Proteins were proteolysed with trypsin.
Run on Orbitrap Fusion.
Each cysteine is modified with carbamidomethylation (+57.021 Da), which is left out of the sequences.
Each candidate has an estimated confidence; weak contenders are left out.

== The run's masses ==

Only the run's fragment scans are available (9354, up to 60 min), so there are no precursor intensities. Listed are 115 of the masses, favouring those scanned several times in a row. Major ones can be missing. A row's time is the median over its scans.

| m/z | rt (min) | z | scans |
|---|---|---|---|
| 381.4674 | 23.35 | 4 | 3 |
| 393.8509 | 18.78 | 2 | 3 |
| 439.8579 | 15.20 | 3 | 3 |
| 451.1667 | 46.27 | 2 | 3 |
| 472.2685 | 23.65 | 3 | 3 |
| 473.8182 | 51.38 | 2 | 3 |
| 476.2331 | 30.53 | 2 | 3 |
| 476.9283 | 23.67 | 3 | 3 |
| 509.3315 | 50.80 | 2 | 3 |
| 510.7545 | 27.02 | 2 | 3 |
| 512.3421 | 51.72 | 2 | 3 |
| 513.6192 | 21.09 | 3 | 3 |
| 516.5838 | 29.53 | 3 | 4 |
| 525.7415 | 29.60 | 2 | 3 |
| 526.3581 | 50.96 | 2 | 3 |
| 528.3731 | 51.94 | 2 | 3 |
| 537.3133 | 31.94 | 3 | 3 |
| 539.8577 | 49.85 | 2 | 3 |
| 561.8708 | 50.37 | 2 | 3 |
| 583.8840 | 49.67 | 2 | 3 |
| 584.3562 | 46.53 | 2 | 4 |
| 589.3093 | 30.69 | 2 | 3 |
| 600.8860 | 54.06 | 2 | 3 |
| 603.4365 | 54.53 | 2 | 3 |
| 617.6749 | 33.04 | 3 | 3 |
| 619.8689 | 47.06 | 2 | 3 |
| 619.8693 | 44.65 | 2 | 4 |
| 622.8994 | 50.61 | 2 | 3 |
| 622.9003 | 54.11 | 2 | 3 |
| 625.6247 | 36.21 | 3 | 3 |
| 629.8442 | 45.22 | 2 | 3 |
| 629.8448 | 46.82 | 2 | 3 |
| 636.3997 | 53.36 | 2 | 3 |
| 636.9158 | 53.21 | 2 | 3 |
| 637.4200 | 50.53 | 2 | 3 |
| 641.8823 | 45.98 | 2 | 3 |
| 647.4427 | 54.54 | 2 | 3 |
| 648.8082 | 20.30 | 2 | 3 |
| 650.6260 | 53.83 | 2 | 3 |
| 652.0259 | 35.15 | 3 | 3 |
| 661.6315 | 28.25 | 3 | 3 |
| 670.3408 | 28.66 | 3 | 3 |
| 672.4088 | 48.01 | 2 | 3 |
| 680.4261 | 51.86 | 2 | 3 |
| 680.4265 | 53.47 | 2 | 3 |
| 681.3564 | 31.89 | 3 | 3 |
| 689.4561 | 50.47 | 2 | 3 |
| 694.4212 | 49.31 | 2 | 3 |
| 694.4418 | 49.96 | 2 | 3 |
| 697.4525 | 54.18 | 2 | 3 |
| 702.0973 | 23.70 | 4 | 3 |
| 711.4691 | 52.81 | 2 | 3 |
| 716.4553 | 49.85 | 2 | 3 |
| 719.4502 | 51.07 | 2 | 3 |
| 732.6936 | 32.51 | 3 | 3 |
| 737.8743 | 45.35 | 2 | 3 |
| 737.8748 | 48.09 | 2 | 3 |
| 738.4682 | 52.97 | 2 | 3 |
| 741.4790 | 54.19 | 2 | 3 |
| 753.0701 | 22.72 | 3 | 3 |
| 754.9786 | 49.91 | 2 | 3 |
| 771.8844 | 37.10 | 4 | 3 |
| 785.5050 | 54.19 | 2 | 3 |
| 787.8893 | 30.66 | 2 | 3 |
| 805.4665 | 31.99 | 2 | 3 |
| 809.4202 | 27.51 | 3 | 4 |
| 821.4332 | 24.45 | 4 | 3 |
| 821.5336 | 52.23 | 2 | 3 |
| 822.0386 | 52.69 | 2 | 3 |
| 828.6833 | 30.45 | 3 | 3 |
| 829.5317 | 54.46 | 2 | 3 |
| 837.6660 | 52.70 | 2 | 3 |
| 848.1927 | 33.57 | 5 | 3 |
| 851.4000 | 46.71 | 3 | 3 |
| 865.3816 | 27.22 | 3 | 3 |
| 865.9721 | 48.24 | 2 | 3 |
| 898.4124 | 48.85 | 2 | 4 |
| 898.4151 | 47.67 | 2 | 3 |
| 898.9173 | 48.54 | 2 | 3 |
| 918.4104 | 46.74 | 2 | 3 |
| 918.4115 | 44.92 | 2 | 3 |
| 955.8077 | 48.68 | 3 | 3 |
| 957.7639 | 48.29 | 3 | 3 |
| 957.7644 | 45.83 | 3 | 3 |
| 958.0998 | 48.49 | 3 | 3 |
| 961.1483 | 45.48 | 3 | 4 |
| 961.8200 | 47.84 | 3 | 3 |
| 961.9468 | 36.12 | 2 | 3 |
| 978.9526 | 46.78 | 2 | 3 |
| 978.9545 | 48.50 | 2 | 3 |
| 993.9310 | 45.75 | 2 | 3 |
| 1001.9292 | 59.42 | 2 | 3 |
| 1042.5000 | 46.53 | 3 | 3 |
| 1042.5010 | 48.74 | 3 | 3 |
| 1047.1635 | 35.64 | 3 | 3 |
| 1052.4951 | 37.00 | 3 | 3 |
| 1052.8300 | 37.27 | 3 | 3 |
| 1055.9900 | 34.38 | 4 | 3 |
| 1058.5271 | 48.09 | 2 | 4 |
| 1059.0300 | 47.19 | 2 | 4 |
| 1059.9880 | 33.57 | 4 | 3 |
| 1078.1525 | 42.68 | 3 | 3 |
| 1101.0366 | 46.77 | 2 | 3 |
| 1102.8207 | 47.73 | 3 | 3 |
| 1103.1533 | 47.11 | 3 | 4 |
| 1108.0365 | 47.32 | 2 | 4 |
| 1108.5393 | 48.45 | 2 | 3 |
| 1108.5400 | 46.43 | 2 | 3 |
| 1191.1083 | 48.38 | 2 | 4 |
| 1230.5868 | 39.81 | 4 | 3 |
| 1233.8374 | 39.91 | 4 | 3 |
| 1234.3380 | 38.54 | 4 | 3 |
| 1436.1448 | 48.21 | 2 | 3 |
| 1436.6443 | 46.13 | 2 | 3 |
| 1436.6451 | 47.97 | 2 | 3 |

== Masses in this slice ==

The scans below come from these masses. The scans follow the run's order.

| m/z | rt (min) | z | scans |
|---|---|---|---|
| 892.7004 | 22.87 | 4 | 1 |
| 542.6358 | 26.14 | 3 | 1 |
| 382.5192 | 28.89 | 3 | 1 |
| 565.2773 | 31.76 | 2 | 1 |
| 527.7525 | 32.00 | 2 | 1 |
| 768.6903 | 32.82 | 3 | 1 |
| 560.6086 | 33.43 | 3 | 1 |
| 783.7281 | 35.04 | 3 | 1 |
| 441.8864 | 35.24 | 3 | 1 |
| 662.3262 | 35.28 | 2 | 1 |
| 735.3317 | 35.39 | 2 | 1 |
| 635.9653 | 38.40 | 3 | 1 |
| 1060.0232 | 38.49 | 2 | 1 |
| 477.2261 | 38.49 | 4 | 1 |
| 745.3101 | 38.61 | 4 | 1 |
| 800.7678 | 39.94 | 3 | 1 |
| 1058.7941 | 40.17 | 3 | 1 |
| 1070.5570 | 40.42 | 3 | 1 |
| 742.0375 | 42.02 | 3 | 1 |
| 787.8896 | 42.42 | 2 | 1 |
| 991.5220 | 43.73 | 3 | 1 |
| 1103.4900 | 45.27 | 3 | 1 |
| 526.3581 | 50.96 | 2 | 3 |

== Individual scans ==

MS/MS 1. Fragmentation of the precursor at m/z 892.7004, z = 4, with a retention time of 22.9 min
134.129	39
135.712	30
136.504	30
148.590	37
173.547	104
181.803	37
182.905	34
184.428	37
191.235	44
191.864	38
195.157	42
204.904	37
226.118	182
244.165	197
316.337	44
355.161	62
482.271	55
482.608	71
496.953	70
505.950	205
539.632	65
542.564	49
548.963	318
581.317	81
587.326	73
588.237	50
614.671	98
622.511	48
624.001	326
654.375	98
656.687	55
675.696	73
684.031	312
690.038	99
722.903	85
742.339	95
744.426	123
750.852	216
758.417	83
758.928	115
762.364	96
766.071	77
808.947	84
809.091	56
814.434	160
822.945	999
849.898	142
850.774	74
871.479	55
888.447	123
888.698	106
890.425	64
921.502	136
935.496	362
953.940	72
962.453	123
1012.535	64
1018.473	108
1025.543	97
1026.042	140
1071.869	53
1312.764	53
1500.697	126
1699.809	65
Peptide call: RAPPRPHKAPAQHAEPQPTPEQQQQSSESQPK
P(correct): 90%
Next best: none in contention
Peaks accounted for: 244.165 [y2]; 762.364 [y7]; 890.425 [y8]; 1018.473 [y9]; 1500.697 [y13]; 750.852 [y13^2]; 849.898 [y15^2]; 962.453 [y17^2]; 654.375 [b12^2]; 722.903 [b13^2]; 482.271 [b13^3]; 758.417 [b14^2]; 505.950 [b14^3]; 822.945 [b15^2]; 548.963 [b15^3]; 871.479 [b16^2]; 581.317 [b16^3]; 935.496 [b17^2]; 624.001 [b17^3]; 690.038 [b19^3]; 850.774 [b23^3]; 742.339 [y13-NH3^2]; 953.940 [y17-NH3^2]; 814.434 [b15-NH3^2]; 1025.543 [b19-H2O^2]; 1026.042 [b19-NH3^2]; 888.447 [parent-NH3^4]; 226.118 [internal PQ]; 355.161 [internal EPQ]; 482.608 [b13^3 13C]; 888.698 [parent-NH3^4 13C]

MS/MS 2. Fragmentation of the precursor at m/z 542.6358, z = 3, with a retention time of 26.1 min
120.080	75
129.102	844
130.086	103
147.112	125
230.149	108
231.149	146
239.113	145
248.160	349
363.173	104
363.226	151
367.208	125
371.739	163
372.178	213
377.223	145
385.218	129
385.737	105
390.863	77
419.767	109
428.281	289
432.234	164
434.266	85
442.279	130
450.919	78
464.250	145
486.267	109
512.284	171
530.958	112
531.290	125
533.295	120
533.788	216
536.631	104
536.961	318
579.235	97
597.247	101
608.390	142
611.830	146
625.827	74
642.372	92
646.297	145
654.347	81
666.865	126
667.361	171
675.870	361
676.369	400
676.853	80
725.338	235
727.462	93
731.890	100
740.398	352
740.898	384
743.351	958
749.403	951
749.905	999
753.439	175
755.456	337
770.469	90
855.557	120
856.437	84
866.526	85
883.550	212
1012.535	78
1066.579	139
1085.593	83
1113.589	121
Peptide call: KFQRPLLPCTHTK
P(correct): 99%
Next best: none in contention
Peaks accounted for: 147.112 [y1]; 248.160 [y2]; 385.218 [y3]; 486.267 [y4]; 646.297 [y5]; 743.351 [y6]; 372.178 [y6^2]; 856.437 [y7]; 1066.579 [y9]; 533.788 [y9^2]; 675.870 [y11^2]; 749.403 [y12^2]; 770.469 [b6]; 385.737 [b6^2]; 883.550 [b7]; 442.279 [b7^2]; 740.398 [b12^2]; 129.102 [y1-H2O]; 130.086 [y1-NH3]; 230.149 [y2-H2O]; 367.208 [y3-H2O]; 725.338 [y6-H2O]; 363.173 [y6-H2O^2]; 666.865 [y11-H2O^2]; 667.361 [y11-NH3^2]; 753.439 [b6-NH3]; 377.223 [b6-NH3^2]; 866.526 [b7-NH3]; 731.890 [b12-NH3^2]; 855.557 [a7]; 536.631 [parent-H2O^3]; 536.961 [parent-NH3^3]; 239.113 [internal TH]; 432.234 [internal FQR]; 597.247 [internal PCTHT]; 120.080 [imm F]; 676.369 [y11^2 13C]; 740.898 [b12^2 13C]; 749.905 [y12^2 13C]

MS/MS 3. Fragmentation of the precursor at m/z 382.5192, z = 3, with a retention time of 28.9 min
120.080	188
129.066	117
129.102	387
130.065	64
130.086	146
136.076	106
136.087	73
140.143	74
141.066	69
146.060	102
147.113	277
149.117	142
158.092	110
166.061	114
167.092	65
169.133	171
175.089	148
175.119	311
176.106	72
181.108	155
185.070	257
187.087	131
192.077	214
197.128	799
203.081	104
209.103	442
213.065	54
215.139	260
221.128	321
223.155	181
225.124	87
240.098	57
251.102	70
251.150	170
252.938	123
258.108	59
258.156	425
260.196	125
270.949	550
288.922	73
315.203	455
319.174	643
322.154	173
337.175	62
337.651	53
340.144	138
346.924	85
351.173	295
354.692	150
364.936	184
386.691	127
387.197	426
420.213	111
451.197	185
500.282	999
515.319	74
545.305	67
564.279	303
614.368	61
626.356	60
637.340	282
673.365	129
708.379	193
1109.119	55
Peptide call: ELMAHLEM(+15.99)R
P(correct): 90%
Next best: none in contention
Peaks accounted for: 175.119 [y1]; 322.154 [y2]; 451.197 [y3]; 564.279 [y4]; 351.173 [y5^2]; 386.691 [y6^2]; 158.092 [y1-NH3]; 258.156 [y2-CH4SO]; 387.197 [y3-CH4SO]; 500.282 [y4-CH4SO]; 637.340 [y5-CH4SO]; 319.174 [y5-CH4SO^2]; 708.379 [y6-CH4SO]; 354.692 [y6-CH4SO^2]; 225.124 [b2-H2O]; 215.139 [a2]

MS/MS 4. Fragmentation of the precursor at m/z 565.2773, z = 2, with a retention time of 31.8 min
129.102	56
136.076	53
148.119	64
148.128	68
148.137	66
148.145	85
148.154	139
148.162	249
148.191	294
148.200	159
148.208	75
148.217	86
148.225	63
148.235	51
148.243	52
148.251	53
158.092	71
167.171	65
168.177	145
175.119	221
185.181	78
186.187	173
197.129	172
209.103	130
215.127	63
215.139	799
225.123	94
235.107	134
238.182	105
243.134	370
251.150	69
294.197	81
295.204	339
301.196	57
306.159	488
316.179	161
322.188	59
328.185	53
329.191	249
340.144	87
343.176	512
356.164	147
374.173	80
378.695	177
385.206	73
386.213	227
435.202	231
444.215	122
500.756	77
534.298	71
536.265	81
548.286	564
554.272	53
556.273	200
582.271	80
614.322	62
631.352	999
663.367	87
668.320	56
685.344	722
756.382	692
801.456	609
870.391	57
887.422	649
Compared with scan 3, the neutral mass is about 16.00 Da lighter. The peaks in common include scan 3's y1. Moved by the same mass, divided by the ion's charge: that scan's y2 to 306.159, y3 to 435.202, y4 to 548.286, y5^2 to 343.176, y6^2 to 378.695.
Peptide call: ELMAHLEMR
P(correct): 99%
Next best: none in contention
Peaks accounted for: 175.119 [y1]; 306.159 [y2]; 435.202 [y3]; 548.286 [y4]; 685.344 [y5]; 343.176 [y5^2]; 756.382 [y6]; 378.695 [y6^2]; 887.422 [y7]; 444.215 [y7^2]; 500.756 [y8^2]; 243.134 [b2]; 374.173 [b3]; 582.271 [b5]; 158.092 [y1-NH3]; 668.320 [y5-NH3]; 870.391 [y7-NH3]; 225.123 [b2-H2O]; 356.164 [b3-H2O]; 215.139 [a2]; 554.272 [a5]; 556.273 [parent-H2O^2]; 209.103 [internal AH]; 251.150 [internal HL]; 322.188 [internal AHL]; 340.144 [internal MAH]

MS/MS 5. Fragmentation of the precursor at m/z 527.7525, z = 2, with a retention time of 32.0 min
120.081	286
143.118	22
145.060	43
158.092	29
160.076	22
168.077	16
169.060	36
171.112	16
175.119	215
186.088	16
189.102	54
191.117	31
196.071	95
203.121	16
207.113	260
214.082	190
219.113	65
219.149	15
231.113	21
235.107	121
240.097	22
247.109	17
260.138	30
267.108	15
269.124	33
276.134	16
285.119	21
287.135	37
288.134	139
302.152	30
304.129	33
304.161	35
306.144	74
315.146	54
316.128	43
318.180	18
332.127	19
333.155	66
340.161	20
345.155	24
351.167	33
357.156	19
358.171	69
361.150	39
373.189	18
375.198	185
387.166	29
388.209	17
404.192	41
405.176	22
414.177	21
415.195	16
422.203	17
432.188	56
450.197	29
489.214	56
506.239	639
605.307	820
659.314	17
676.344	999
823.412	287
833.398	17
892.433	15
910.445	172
Peptide call: GSSFAVMAER
P(correct): 99%
Next best: none in contention
Peaks accounted for: 175.119 [y1]; 304.161 [y2]; 375.198 [y3]; 506.239 [y4]; 605.307 [y5]; 676.344 [y6]; 823.412 [y7]; 910.445 [y8]; 145.060 [b2]; 450.197 [b5]; 158.092 [y1-NH3]; 287.135 [y2-NH3]; 358.171 [y3-NH3]; 489.214 [y4-NH3]; 659.314 [y6-NH3]; 892.433 [y8-H2O]; 214.082 [b3-H2O]; 361.150 [b4-H2O]; 432.188 [b5-H2O]; 422.203 [a5]; 143.118 [internal AV-CO]; 171.112 [internal AV]; 191.117 [internal FA-CO]; 207.113 [internal SF-CO]; 219.113 [internal FA]; 235.107 [internal SF]; 288.134 [internal SFA-H2O]; 302.152 [internal AVM]; 306.144 [internal SFA]; 318.180 [internal FAV]; 332.127 [internal MAE]; 373.189 [internal AVMA]; 120.081 [imm F]

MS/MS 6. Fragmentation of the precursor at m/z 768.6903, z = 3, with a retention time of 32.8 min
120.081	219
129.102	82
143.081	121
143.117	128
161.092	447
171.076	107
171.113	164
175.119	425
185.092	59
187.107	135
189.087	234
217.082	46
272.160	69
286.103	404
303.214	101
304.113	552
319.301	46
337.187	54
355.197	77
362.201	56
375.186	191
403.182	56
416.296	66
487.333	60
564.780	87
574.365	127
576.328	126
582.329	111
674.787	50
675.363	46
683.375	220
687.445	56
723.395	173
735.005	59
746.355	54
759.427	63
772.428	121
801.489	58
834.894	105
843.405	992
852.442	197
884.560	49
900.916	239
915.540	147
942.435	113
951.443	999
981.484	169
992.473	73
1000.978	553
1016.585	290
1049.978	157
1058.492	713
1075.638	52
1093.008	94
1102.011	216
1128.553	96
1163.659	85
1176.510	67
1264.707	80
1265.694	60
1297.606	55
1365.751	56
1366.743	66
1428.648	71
Peptide call: TSDVTDTRGNEFEEFCLKR
P(correct): 99%
Next best: none in contention
Peaks accounted for: 175.119 [y1]; 303.214 [y2]; 416.296 [y3]; 576.328 [y4]; 723.395 [y5]; 362.201 [y5^2]; 852.442 [y6]; 981.484 [y7]; 1128.553 [y8]; 564.780 [y8^2]; 1428.648 [y11]; 843.405 [y13^2]; 900.916 [y14^2]; 951.443 [y15^2]; 1000.978 [y16^2]; 1058.492 [y17^2]; 1102.011 [y18^2]; 735.005 [y18^3]; 189.087 [b2]; 304.113 [b3]; 403.182 [b4]; 1176.510 [b11]; 834.894 [y13-NH3^2]; 942.435 [y15-H2O^2]; 992.473 [y16-NH3^2]; 1049.978 [y17-NH3^2]; 1093.008 [y18-H2O^2]; 171.076 [b2-H2O]; 286.103 [b3-H2O]; 161.092 [a2]; 375.186 [a4]; 217.082 [internal TD]; 120.081 [imm F]

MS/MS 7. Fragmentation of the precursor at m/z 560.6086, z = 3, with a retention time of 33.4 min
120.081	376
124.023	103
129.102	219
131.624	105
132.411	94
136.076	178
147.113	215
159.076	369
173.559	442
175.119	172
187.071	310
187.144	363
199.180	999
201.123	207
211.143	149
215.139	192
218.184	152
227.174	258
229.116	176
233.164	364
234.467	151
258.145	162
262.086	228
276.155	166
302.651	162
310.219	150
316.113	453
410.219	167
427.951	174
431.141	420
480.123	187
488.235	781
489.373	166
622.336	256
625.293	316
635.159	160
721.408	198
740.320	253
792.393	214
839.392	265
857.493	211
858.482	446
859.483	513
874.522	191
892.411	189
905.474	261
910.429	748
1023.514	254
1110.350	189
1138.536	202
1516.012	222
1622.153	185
Peptide call: LLDAEDIAVDHPDEK
P(correct): 99%
Next best: none in contention
Peaks accounted for: 147.113 [y1]; 276.155 [y2]; 488.235 [y4]; 625.293 [y5]; 740.320 [y6]; 839.392 [y7]; 910.429 [y8]; 1023.514 [y9]; 1138.536 [y10]; 227.174 [b2]; 129.102 [y1-H2O]; 258.145 [y2-H2O]; 892.411 [y8-H2O]; 199.180 [a2]; 316.113 [internal DAE]; 431.141 [internal DAED]

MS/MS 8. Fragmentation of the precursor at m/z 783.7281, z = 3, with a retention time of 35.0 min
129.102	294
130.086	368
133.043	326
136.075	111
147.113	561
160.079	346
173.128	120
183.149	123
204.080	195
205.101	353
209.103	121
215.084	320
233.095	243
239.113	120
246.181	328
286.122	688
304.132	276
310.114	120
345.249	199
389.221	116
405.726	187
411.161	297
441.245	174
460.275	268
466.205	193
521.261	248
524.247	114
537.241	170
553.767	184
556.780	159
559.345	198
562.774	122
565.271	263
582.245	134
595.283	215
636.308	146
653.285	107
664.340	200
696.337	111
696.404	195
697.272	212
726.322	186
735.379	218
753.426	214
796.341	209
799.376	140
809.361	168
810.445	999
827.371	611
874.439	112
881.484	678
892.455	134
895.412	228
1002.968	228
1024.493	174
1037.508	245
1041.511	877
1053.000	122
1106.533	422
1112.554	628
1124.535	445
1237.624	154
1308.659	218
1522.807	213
Peptide call: MTALGDHTPLSLACAGGHVDVVK
P(correct): 99%
Next best: none in contention
Peaks accounted for: 147.113 [y1]; 246.181 [y2]; 345.249 [y3]; 173.128 [y3^2]; 460.275 [y4]; 559.345 [y5]; 696.404 [y6]; 753.426 [y7]; 810.445 [y8]; 405.726 [y8^2]; 881.484 [y9]; 441.245 [y9^2]; 1041.511 [y10]; 521.261 [y10^2]; 1112.554 [y11]; 556.780 [y11^2]; 1522.807 [y15]; 233.095 [b2]; 304.132 [b3]; 726.322 [b7]; 827.371 [b8]; 1037.508 [b10]; 1124.535 [b11]; 562.774 [b11^2]; 1237.624 [b12]; 1308.659 [b13]; 1002.968 [b20^2]; 129.102 [y1-H2O]; 130.086 [y1-NH3]; 1024.493 [y10-NH3]; 215.084 [b2-H2O]; 286.122 [b3-H2O]; 809.361 [b8-H2O]; 1106.533 [b11-H2O]; 553.767 [b11-H2O^2]; 205.101 [a2]; 799.376 [a8]; 239.113 [internal HT]; 310.114 [internal GDH]; 411.161 [internal GDHT]; 133.043 [imm C(cam)]

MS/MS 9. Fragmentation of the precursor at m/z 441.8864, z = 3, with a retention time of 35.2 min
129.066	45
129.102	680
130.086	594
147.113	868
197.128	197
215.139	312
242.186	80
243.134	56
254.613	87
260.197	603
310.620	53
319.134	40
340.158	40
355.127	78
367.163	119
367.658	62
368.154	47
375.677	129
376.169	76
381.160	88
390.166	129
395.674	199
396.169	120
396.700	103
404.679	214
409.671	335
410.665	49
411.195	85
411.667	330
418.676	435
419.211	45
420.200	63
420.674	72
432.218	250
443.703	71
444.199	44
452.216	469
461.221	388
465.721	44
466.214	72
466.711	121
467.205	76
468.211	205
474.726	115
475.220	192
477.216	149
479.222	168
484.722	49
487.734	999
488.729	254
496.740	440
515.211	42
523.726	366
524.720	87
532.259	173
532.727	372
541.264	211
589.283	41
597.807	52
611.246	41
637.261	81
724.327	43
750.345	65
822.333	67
Peptide call: ELLEQQGIDIK + a calcium ion in place of two protons (+37.947 Da) (site open)
P(correct): 90%
Next best: none in contention
Peaks accounted for: 147.113 [y1]; 260.197 [y2]; 484.722 [y8^2]; 541.264 [y9^2]; 597.807 [y10^2]; 243.134 [b2]; 129.102 [y1-H2O]; 130.086 [y1-NH3]; 242.186 [y2-H2O]; 532.259 [y9-H2O^2]; 215.139 [a2]

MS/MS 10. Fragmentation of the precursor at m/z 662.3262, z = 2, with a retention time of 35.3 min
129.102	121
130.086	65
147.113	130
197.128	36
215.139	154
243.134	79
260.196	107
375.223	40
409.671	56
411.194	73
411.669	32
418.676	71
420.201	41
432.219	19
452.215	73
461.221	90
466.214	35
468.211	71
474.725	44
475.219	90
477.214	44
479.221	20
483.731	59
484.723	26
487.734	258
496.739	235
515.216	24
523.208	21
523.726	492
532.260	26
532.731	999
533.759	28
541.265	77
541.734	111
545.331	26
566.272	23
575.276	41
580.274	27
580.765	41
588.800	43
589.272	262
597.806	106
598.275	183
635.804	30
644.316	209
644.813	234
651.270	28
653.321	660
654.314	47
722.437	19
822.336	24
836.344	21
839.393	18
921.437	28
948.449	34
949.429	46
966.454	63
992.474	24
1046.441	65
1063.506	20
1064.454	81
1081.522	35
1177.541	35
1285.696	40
Same neutral mass as scan 9, at another charge and at about the same time. The peaks in common include that scan's b2, y1, y2, y8^2, y9^2 and y10^2.
Peptide call: ELLEQQGIDIK + a calcium ion in place of two protons (+37.947 Da) (site open)
P(correct): 90%
Next best: none in contention
Peaks accounted for: 147.113 [y1]; 260.196 [y2]; 375.223 [y3]; 545.331 [y5]; 484.723 [y8^2]; 1081.522 [y9]; 541.265 [y9^2]; 597.806 [y10^2]; 243.134 [b2]; 523.208 [b4]; 651.270 [b5]; 836.344 [b7]; 949.429 [b8]; 1064.454 [b9]; 1177.541 [b10]; 129.102 [y1-H2O]; 130.086 [y1-NH3]; 1063.506 [y9-H2O]; 532.260 [y9-H2O^2]; 588.800 [y10-H2O^2]; 1046.441 [b9-H2O]; 215.139 [a2]; 921.437 [a8]; 653.321 [parent-H2O^2]

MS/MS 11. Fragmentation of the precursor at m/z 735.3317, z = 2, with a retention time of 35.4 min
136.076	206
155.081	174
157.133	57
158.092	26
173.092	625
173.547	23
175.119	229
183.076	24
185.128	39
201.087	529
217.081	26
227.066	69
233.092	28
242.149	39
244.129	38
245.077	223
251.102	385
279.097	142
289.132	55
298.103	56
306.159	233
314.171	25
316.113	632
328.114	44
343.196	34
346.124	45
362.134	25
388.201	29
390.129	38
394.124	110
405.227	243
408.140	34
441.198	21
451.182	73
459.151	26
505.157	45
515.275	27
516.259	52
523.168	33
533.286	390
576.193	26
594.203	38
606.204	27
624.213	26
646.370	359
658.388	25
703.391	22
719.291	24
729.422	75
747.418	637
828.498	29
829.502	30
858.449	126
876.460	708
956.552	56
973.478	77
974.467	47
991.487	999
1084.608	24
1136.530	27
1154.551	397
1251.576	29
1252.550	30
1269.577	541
Peptide call: AEDYDETLQVMR
P(correct): 99%
Next best: none in contention
Peaks accounted for: 175.119 [y1]; 306.159 [y2]; 405.227 [y3]; 533.286 [y4]; 646.370 [y5]; 747.418 [y6]; 876.460 [y7]; 991.487 [y8]; 1154.551 [y9]; 1269.577 [y10]; 201.087 [b2]; 316.113 [b3]; 594.203 [b5]; 158.092 [y1-NH3]; 289.132 [y2-NH3]; 388.201 [y3-NH3]; 515.275 [y4-H2O]; 516.259 [y4-NH3]; 858.449 [y7-H2O]; 973.478 [y8-H2O]; 974.467 [y8-NH3]; 1136.530 [y9-H2O]; 1251.576 [y10-H2O]; 1252.550 [y10-NH3]; 183.076 [b2-H2O]; 298.103 [b3-H2O]; 576.193 [b5-H2O]; 173.092 [a2]; 217.081 [internal ED-CO]; 227.066 [internal ED-H2O]; 242.149 [internal LQ]; 245.077 [internal ED]; 251.102 [internal DY-CO]; 279.097 [internal DY]; 328.114 [internal DET-H2O]; 343.196 [internal TLQ]; 346.124 [internal DET]; 390.129 [internal EDY-H2O]; 394.124 [internal DYD]; 408.140 [internal EDY]; 523.168 [internal EDYD]; 136.076 [imm Y]

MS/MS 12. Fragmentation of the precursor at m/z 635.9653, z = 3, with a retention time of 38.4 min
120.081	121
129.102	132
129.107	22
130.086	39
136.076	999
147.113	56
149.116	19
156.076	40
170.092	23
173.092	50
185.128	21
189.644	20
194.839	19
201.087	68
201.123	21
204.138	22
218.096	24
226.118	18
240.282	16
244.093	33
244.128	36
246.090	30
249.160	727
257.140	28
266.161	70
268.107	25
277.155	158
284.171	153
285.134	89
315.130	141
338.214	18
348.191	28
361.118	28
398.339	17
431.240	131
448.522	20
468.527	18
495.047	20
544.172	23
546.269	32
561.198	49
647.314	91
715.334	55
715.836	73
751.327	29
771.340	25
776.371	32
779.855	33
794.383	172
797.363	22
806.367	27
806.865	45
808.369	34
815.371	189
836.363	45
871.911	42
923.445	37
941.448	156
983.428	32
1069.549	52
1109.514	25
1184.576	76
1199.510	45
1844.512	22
Peptide call: YLAENMDKFFTDFHK
P(correct): 99%
Next best: none in contention
Peaks accounted for: 147.113 [y1]; 284.171 [y2]; 431.240 [y3]; 546.269 [y4]; 647.314 [y5]; 794.383 [y6]; 941.448 [y7]; 1069.549 [y8]; 1184.576 [y9]; 715.334 [y11^2]; 779.855 [y12^2]; 815.371 [y13^2]; 871.911 [y14^2]; 277.155 [b2]; 348.191 [b3]; 129.102 [y1-H2O]; 130.086 [y1-NH3]; 266.161 [y2-H2O]; 776.371 [y6-H2O]; 923.445 [y7-H2O]; 771.340 [y12-NH3^2]; 806.367 [y13-H2O^2]; 806.865 [y13-NH3^2]; 249.160 [a2]; 173.092 [internal AE-CO]; 185.128 [internal LA]; 201.087 [internal AE]; 218.096 [internal NM-CO]; 244.093 [internal EN]; 244.128 [internal DK]; 246.090 [internal NM]; 257.140 [internal FH-CO]; 285.134 [internal FH]; 315.130 [internal AEN]; 361.118 [internal NMD]; 120.081 [imm F]; 136.076 [imm Y]; 715.836 [y11^2 13C]

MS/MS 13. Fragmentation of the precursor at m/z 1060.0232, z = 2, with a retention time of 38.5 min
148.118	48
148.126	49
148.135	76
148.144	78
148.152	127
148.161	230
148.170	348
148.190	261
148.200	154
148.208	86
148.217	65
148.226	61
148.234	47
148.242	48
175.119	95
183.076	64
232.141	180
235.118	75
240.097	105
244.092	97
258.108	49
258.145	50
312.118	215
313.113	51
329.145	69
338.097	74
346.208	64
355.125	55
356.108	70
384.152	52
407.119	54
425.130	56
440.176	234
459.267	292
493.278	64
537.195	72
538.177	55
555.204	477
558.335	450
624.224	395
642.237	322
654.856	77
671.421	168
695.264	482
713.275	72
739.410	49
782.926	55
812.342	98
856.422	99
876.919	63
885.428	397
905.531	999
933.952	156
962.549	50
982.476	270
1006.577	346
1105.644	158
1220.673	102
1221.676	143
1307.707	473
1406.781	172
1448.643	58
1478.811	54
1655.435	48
Peptide call: (-17.03)-QAEQDSAVSDVTPHIVNIGR
P(correct): 99%
Next best: none in contention
Peaks accounted for: 175.119 [y1]; 232.141 [y2]; 459.267 [y4]; 558.335 [y5]; 671.421 [y6]; 905.531 [y8]; 1006.577 [y9]; 1105.644 [y10]; 1220.673 [y11]; 1307.707 [y12]; 1406.781 [y13]; 739.410 [y14^2]; 782.926 [y15^2]; 183.076 [b2]; 312.118 [b3]; 440.176 [b4]; 555.204 [b5]; 642.237 [b6]; 713.275 [b7]; 812.342 [b8]; 537.195 [b5-H2O]; 538.177 [b5-NH3]; 624.224 [b6-H2O]; 695.264 [b7-H2O]; 235.118 [internal PH]; 240.097 [internal EQ-H2O]; 244.092 [internal QD]; 258.108 [internal EQ]; 258.145 [internal SAV]; 329.145 [internal AEQ]; 1221.676 [y11 13C]

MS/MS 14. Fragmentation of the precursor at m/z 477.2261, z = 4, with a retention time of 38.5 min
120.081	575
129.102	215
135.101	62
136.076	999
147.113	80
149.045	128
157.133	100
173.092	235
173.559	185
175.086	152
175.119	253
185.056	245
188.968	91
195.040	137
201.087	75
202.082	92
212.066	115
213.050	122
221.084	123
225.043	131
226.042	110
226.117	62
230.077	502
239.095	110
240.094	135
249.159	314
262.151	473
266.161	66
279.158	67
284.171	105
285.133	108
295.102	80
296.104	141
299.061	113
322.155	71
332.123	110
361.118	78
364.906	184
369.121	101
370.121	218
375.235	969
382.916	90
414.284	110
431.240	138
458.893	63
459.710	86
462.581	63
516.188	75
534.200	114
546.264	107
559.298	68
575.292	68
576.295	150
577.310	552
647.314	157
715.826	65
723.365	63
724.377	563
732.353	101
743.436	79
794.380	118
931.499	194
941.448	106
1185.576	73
The same neutral mass as scan 12, at another charge and at about the same time. Shared peaks include that scan's y1, y2, y3, y4, y5, y6 and y7.
Peptide call: YLAENMDKFFTDFHK
P(correct): 99%
Next best: none in contention
Peaks accounted for: 147.113 [y1]; 284.171 [y2]; 431.240 [y3]; 546.264 [y4]; 647.314 [y5]; 794.380 [y6]; 941.448 [y7]; 129.102 [y1-H2O]; 266.161 [y2-H2O]; 249.159 [a2]; 361.118 [internal NMD]; 120.081 [imm F]; 136.076 [imm Y]

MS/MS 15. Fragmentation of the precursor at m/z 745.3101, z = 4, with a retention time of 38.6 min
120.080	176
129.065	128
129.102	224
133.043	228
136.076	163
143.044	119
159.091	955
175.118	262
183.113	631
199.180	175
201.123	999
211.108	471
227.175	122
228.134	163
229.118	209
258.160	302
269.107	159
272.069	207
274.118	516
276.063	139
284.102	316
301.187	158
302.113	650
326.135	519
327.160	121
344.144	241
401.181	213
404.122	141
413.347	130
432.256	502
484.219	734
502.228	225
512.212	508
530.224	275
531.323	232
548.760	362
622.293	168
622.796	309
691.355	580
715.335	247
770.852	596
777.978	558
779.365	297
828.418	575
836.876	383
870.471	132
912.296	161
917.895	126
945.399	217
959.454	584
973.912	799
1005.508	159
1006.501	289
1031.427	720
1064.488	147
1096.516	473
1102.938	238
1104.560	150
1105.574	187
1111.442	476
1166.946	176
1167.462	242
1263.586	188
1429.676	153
Peptide call: EVDWVQCDGGCDQWFHMHCVGLSR
P(correct): 99%
Next best: none in contention
Peaks accounted for: 175.118 [y1]; 432.256 [y4]; 531.323 [y5]; 691.355 [y6]; 828.418 [y7]; 959.454 [y8]; 1096.516 [y9]; 548.760 [y9^2]; 622.293 [y10^2]; 715.335 [y11^2]; 779.365 [y12^2]; 836.876 [y13^2]; 945.399 [y15^2]; 973.912 [y16^2]; 1031.427 [y17^2]; 1111.442 [y18^2]; 229.118 [b2]; 344.144 [b3]; 530.224 [b4]; 770.852 [y12-NH3^2]; 1102.938 [y18-NH3^2]; 1166.946 [y19-NH3^2]; 211.108 [b2-H2O]; 326.135 [b3-H2O]; 512.212 [b4-H2O]; 201.123 [a2]; 502.228 [a4]; 228.134 [internal VQ]; 269.107 [internal HM]; 274.118 [internal DW-CO]; 276.063 [internal CD]; 302.113 [internal DW]; 401.181 [internal VDW]; 404.122 [internal QCD]; 120.080 [imm F]; 133.043 [imm C(cam)]; 159.091 [imm W]

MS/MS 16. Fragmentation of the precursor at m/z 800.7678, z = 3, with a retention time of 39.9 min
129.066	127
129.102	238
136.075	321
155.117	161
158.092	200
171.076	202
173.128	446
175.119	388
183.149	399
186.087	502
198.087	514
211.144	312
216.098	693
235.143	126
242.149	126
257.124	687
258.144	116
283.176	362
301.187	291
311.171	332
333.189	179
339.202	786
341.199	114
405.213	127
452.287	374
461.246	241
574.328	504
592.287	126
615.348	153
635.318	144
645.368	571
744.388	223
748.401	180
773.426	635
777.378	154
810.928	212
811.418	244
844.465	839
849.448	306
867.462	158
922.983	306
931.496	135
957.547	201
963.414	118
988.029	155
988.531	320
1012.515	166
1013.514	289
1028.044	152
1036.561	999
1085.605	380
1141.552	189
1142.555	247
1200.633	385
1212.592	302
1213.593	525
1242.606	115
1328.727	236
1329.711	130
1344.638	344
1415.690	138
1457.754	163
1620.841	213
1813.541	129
Peptide call: GASIPLQLYEKDQLAQALQSAR
P(correct): 99%
Next best: none in contention
Peaks accounted for: 175.119 [y1]; 333.189 [y3]; 461.246 [y4]; 574.328 [y5]; 645.368 [y6]; 773.426 [y7]; 844.465 [y8]; 957.547 [y9]; 1085.605 [y10]; 1200.633 [y11]; 1328.727 [y12]; 1620.841 [y14]; 810.928 [y14^2]; 867.462 [y15^2]; 931.496 [y16^2]; 988.029 [y17^2]; 1036.561 [y18^2]; 129.066 [b2]; 216.098 [b3]; 158.092 [y1-NH3]; 922.983 [y16-NH3^2]; 1028.044 [y18-NH3^2]; 198.087 [b3-H2O]; 311.171 [b4-H2O]; 183.149 [internal IP-CO]; 211.144 [internal IP]; 242.149 [internal LQ]; 258.144 [internal EK]; 339.202 [internal PLQ]; 405.213 [internal QLY]; 452.287 [internal IPLQ]; 615.348 [internal PLQLY]; 744.388 [internal PLQLYE]; 136.075 [imm Y]; 988.531 [y17^2 13C]

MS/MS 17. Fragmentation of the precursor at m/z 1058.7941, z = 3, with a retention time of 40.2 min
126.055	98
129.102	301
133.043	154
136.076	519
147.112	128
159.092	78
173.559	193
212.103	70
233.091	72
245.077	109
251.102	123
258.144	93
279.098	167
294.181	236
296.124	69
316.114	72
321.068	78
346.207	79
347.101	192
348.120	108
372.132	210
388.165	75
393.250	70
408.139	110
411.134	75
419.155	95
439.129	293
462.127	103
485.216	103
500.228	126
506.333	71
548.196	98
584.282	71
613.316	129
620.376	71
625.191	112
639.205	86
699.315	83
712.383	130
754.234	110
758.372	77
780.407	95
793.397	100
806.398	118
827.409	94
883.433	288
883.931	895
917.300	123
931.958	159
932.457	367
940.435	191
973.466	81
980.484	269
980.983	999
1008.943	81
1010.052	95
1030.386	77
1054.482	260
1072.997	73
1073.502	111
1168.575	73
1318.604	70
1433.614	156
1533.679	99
Peptide call: YDCADEYIKPNCIVDTYNCCNLVFK
P(correct): 99%
Next best: none in contention
Peaks accounted for: 147.112 [y1]; 294.181 [y2]; 393.250 [y3]; 506.333 [y4]; 620.376 [y5]; 780.407 [y6]; 940.435 [y7]; 1054.482 [y8]; 1318.604 [y10]; 1433.614 [y11]; 1008.943 [y16^2]; 1072.997 [y17^2]; 279.098 [b2]; 439.129 [b3]; 625.191 [b5]; 754.234 [b6]; 917.300 [b7]; 1030.386 [b8]; 129.102 [y1-H2O]; 251.102 [a2]; 411.134 [a3]; 316.114 [internal ADE]; 347.101 [internal DCA]; 372.132 [internal PNC]; 388.165 [internal NCI]; 408.139 [internal DEY]; 462.127 [internal DCAD]; 485.216 [internal PNCI]; 500.228 [internal KPNC]; 548.196 [internal CCNL]; 584.282 [internal PNCIV]; 699.315 [internal PNCIVD]; 133.043 [imm C(cam)]; 136.076 [imm Y]; 1073.502 [y17^2 13C]

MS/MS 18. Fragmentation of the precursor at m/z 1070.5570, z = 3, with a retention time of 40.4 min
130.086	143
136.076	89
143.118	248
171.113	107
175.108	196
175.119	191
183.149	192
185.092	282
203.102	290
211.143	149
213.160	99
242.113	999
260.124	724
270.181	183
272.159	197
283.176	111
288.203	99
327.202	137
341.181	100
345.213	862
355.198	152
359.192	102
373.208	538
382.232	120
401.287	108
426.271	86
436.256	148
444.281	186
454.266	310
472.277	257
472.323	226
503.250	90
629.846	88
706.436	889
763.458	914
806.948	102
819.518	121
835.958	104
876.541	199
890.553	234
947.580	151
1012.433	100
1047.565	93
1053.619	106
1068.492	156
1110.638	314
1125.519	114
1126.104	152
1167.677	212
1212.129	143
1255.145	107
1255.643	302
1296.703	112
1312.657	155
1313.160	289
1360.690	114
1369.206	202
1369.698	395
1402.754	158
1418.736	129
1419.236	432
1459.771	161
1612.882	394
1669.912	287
Peptide call: not identified

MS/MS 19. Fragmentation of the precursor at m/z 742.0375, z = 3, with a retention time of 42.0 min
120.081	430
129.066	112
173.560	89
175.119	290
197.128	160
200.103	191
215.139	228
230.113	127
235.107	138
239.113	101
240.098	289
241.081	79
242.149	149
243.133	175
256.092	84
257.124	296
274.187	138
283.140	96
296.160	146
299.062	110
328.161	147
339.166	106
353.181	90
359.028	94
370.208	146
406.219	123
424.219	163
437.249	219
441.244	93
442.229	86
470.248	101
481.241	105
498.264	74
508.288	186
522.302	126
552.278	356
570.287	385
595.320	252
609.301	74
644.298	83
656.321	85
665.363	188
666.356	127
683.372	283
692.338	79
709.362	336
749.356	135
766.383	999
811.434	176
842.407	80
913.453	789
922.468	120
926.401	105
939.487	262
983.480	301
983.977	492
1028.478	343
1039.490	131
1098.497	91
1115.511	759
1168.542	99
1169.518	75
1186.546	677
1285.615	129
Peptide call: ELAQQIQQVASDFGNSAYVR
P(correct): 99%
Next best: none in contention
Peaks accounted for: 175.119 [y1]; 274.187 [y2]; 437.249 [y3]; 508.288 [y4]; 595.320 [y5]; 709.362 [y6]; 766.383 [y7]; 913.453 [y8]; 1028.478 [y9]; 1115.511 [y10]; 1186.546 [y11]; 1285.615 [y12]; 243.133 [b2]; 442.229 [b4]; 570.287 [b5]; 683.372 [b6]; 811.434 [b7]; 939.487 [b8]; 692.338 [y6-NH3]; 749.356 [y7-NH3]; 1168.542 [y11-H2O]; 1169.518 [y11-NH3]; 296.160 [b3-H2O]; 424.219 [b4-H2O]; 552.278 [b5-H2O]; 665.363 [b6-H2O]; 922.468 [b8-NH3]; 215.139 [a2]; 200.103 [internal AQ]; 235.107 [internal AY]; 242.149 [internal QI]; 257.124 [internal QQ]; 328.161 [internal AQQ]; 370.208 [internal QQI]; 441.244 [internal LAQQ]; 498.264 [internal QQIQ]; 120.081 [imm F]

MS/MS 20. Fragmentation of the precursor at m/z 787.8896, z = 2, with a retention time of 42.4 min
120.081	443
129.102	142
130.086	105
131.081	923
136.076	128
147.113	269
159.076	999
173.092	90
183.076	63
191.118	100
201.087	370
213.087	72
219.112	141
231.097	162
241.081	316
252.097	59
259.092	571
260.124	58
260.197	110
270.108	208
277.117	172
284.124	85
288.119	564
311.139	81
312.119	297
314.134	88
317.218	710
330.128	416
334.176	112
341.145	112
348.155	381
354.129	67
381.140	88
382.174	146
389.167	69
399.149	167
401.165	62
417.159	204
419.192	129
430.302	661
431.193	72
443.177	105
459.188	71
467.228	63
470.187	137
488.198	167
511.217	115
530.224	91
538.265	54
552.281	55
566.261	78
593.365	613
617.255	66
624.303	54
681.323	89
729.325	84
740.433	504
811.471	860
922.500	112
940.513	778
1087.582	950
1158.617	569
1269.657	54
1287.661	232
Peptide call: SAEEAFEAFYLGLK
P(correct): 99%
Next best: none in contention
Peaks accounted for: 147.113 [y1]; 260.197 [y2]; 317.218 [y3]; 430.302 [y4]; 593.365 [y5]; 740.433 [y6]; 811.471 [y7]; 940.513 [y8]; 1087.582 [y9]; 1158.617 [y10]; 1287.661 [y11]; 159.076 [b2]; 288.119 [b3]; 417.159 [b4]; 488.198 [b5]; 129.102 [y1-H2O]; 130.086 [y1-NH3]; 922.500 [y8-H2O]; 1269.657 [y11-H2O]; 270.108 [b3-H2O]; 399.149 [b4-H2O]; 470.187 [b5-H2O]; 617.255 [b6-H2O]; 131.081 [a2]; 260.124 [a3]; 389.167 [a4]; 173.092 [internal AE-CO]; 183.076 [internal AE-H2O]; 191.118 [internal AF-CO]; 201.087 [internal AE]; 219.112 [internal AF]; 231.097 [internal EE-CO]; 241.081 [internal EE-H2O]; 259.092 [internal EE]; 277.117 [internal FE]; 311.139 [internal FY]; 312.119 [internal AEE-H2O]; 330.128 [internal AEE]; 334.176 [internal YLG]; 348.155 [internal EAF]; 382.174 [internal AFY]; 401.165 [internal AEEA]; 419.192 [internal AFEA]; 511.217 [internal EAFY]; 120.081 [imm F]; 136.076 [imm Y]

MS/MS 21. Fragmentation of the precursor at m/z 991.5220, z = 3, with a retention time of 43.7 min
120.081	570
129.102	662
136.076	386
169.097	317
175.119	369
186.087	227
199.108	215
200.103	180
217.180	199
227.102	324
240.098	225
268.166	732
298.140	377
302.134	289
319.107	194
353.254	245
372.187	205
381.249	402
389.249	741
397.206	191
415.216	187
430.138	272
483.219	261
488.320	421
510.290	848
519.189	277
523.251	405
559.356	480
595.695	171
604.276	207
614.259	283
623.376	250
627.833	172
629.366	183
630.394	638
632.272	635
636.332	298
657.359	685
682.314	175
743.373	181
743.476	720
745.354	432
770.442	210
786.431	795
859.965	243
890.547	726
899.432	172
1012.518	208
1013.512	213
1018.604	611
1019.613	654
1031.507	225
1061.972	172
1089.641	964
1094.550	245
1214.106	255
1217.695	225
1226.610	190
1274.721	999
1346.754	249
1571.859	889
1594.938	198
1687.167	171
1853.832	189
Peptide call: GCTEAILPAVLEFPEAGQAQFLAAVITR
P(correct): 99%
Next best: none in contention
Peaks accounted for: 175.119 [y1]; 389.249 [y3]; 488.320 [y4]; 559.356 [y5]; 630.394 [y6]; 743.476 [y7]; 890.547 [y8]; 1018.604 [y9]; 1089.641 [y10]; 1217.695 [y11]; 1274.721 [y12]; 1571.859 [y15]; 786.431 [y15^2]; 859.965 [y16^2]; 319.107 [b3]; 519.189 [b5]; 632.272 [b6]; 745.354 [b7]; 1012.518 [b10]; 430.138 [b4-H2O]; 614.259 [b6-H2O]; 604.276 [a6]; 169.097 [internal PA]; 186.087 [internal GQ]; 199.108 [internal PE-CO]; 200.103 [internal QA]; 227.102 [internal PE]; 268.166 [internal PAV]; 298.140 [internal PEA]; 302.134 [internal TEA]; 381.249 [internal LPAV]; 415.216 [internal TEAI]; 483.219 [internal PEAGQ]; 510.290 [internal PAVLE]; 657.359 [internal PAVLEF]; 120.081 [imm F]; 1019.613 [y9 13C]

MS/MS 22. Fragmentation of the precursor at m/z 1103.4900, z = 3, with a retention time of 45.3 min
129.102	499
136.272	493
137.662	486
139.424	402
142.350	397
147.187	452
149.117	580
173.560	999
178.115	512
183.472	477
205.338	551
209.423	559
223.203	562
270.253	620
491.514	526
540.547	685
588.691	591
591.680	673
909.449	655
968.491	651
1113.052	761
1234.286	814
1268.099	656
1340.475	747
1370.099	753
Peptide call: unidentified

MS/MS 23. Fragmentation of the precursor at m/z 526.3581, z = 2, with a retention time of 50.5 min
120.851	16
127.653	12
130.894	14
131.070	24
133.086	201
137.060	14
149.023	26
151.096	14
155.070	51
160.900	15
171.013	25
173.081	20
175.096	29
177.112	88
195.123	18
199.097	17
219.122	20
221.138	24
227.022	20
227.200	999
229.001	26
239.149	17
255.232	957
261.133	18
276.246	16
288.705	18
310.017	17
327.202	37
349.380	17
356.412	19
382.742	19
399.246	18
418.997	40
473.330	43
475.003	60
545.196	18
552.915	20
Peptide call: not identified

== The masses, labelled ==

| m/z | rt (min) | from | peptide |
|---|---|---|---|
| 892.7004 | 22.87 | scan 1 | RAPPRPHKAPAQHAEPQPTPEQQQQSSESQPK |
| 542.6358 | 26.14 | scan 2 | KFQRPLLPCTHTK |
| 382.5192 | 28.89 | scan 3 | ELMAHLEM(+15.99)R |
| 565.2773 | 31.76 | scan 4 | ELMAHLEMR |
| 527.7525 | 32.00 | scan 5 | GSSFAVMAER |
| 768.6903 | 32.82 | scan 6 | TSDVTDTRGNEFEEFCLKR |
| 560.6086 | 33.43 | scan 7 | LLDAEDIAVDHPDEK |
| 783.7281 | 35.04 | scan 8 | MTALGDHTPLSLACAGGHVDVVK |
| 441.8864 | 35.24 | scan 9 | ELLEQQGIDIK plus a calcium ion in place of two protons (+37.947 Da), site not determined |
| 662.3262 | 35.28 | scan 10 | ELLEQQGIDIK with a calcium ion in place of two protons (+37.947 Da) (unlocalised) |
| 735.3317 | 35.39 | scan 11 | AEDYDETLQVMR |
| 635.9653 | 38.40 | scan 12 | YLAENMDKFFTDFHK |
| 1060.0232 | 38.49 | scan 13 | (-17.03)-QAEQDSAVSDVTPHIVNIGR |
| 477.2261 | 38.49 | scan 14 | YLAENMDKFFTDFHK |
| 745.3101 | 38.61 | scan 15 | EVDWVQCDGGCDQWFHMHCVGLSR |
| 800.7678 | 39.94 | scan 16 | GASIPLQLYEKDQLAQALQSAR |
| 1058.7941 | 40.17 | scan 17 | YDCADEYIKPNCIVDTYNCCNLVFK |
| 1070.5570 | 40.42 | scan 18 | unknown |
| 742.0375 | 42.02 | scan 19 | ELAQQIQQVASDFGNSAYVR |
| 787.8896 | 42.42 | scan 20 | SAEEAFEAFYLGLK |
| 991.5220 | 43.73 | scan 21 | GCTEAILPAVLEFPEAGQAQFLAAVITR |
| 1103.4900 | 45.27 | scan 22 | unknown |
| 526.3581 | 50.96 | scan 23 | unknown |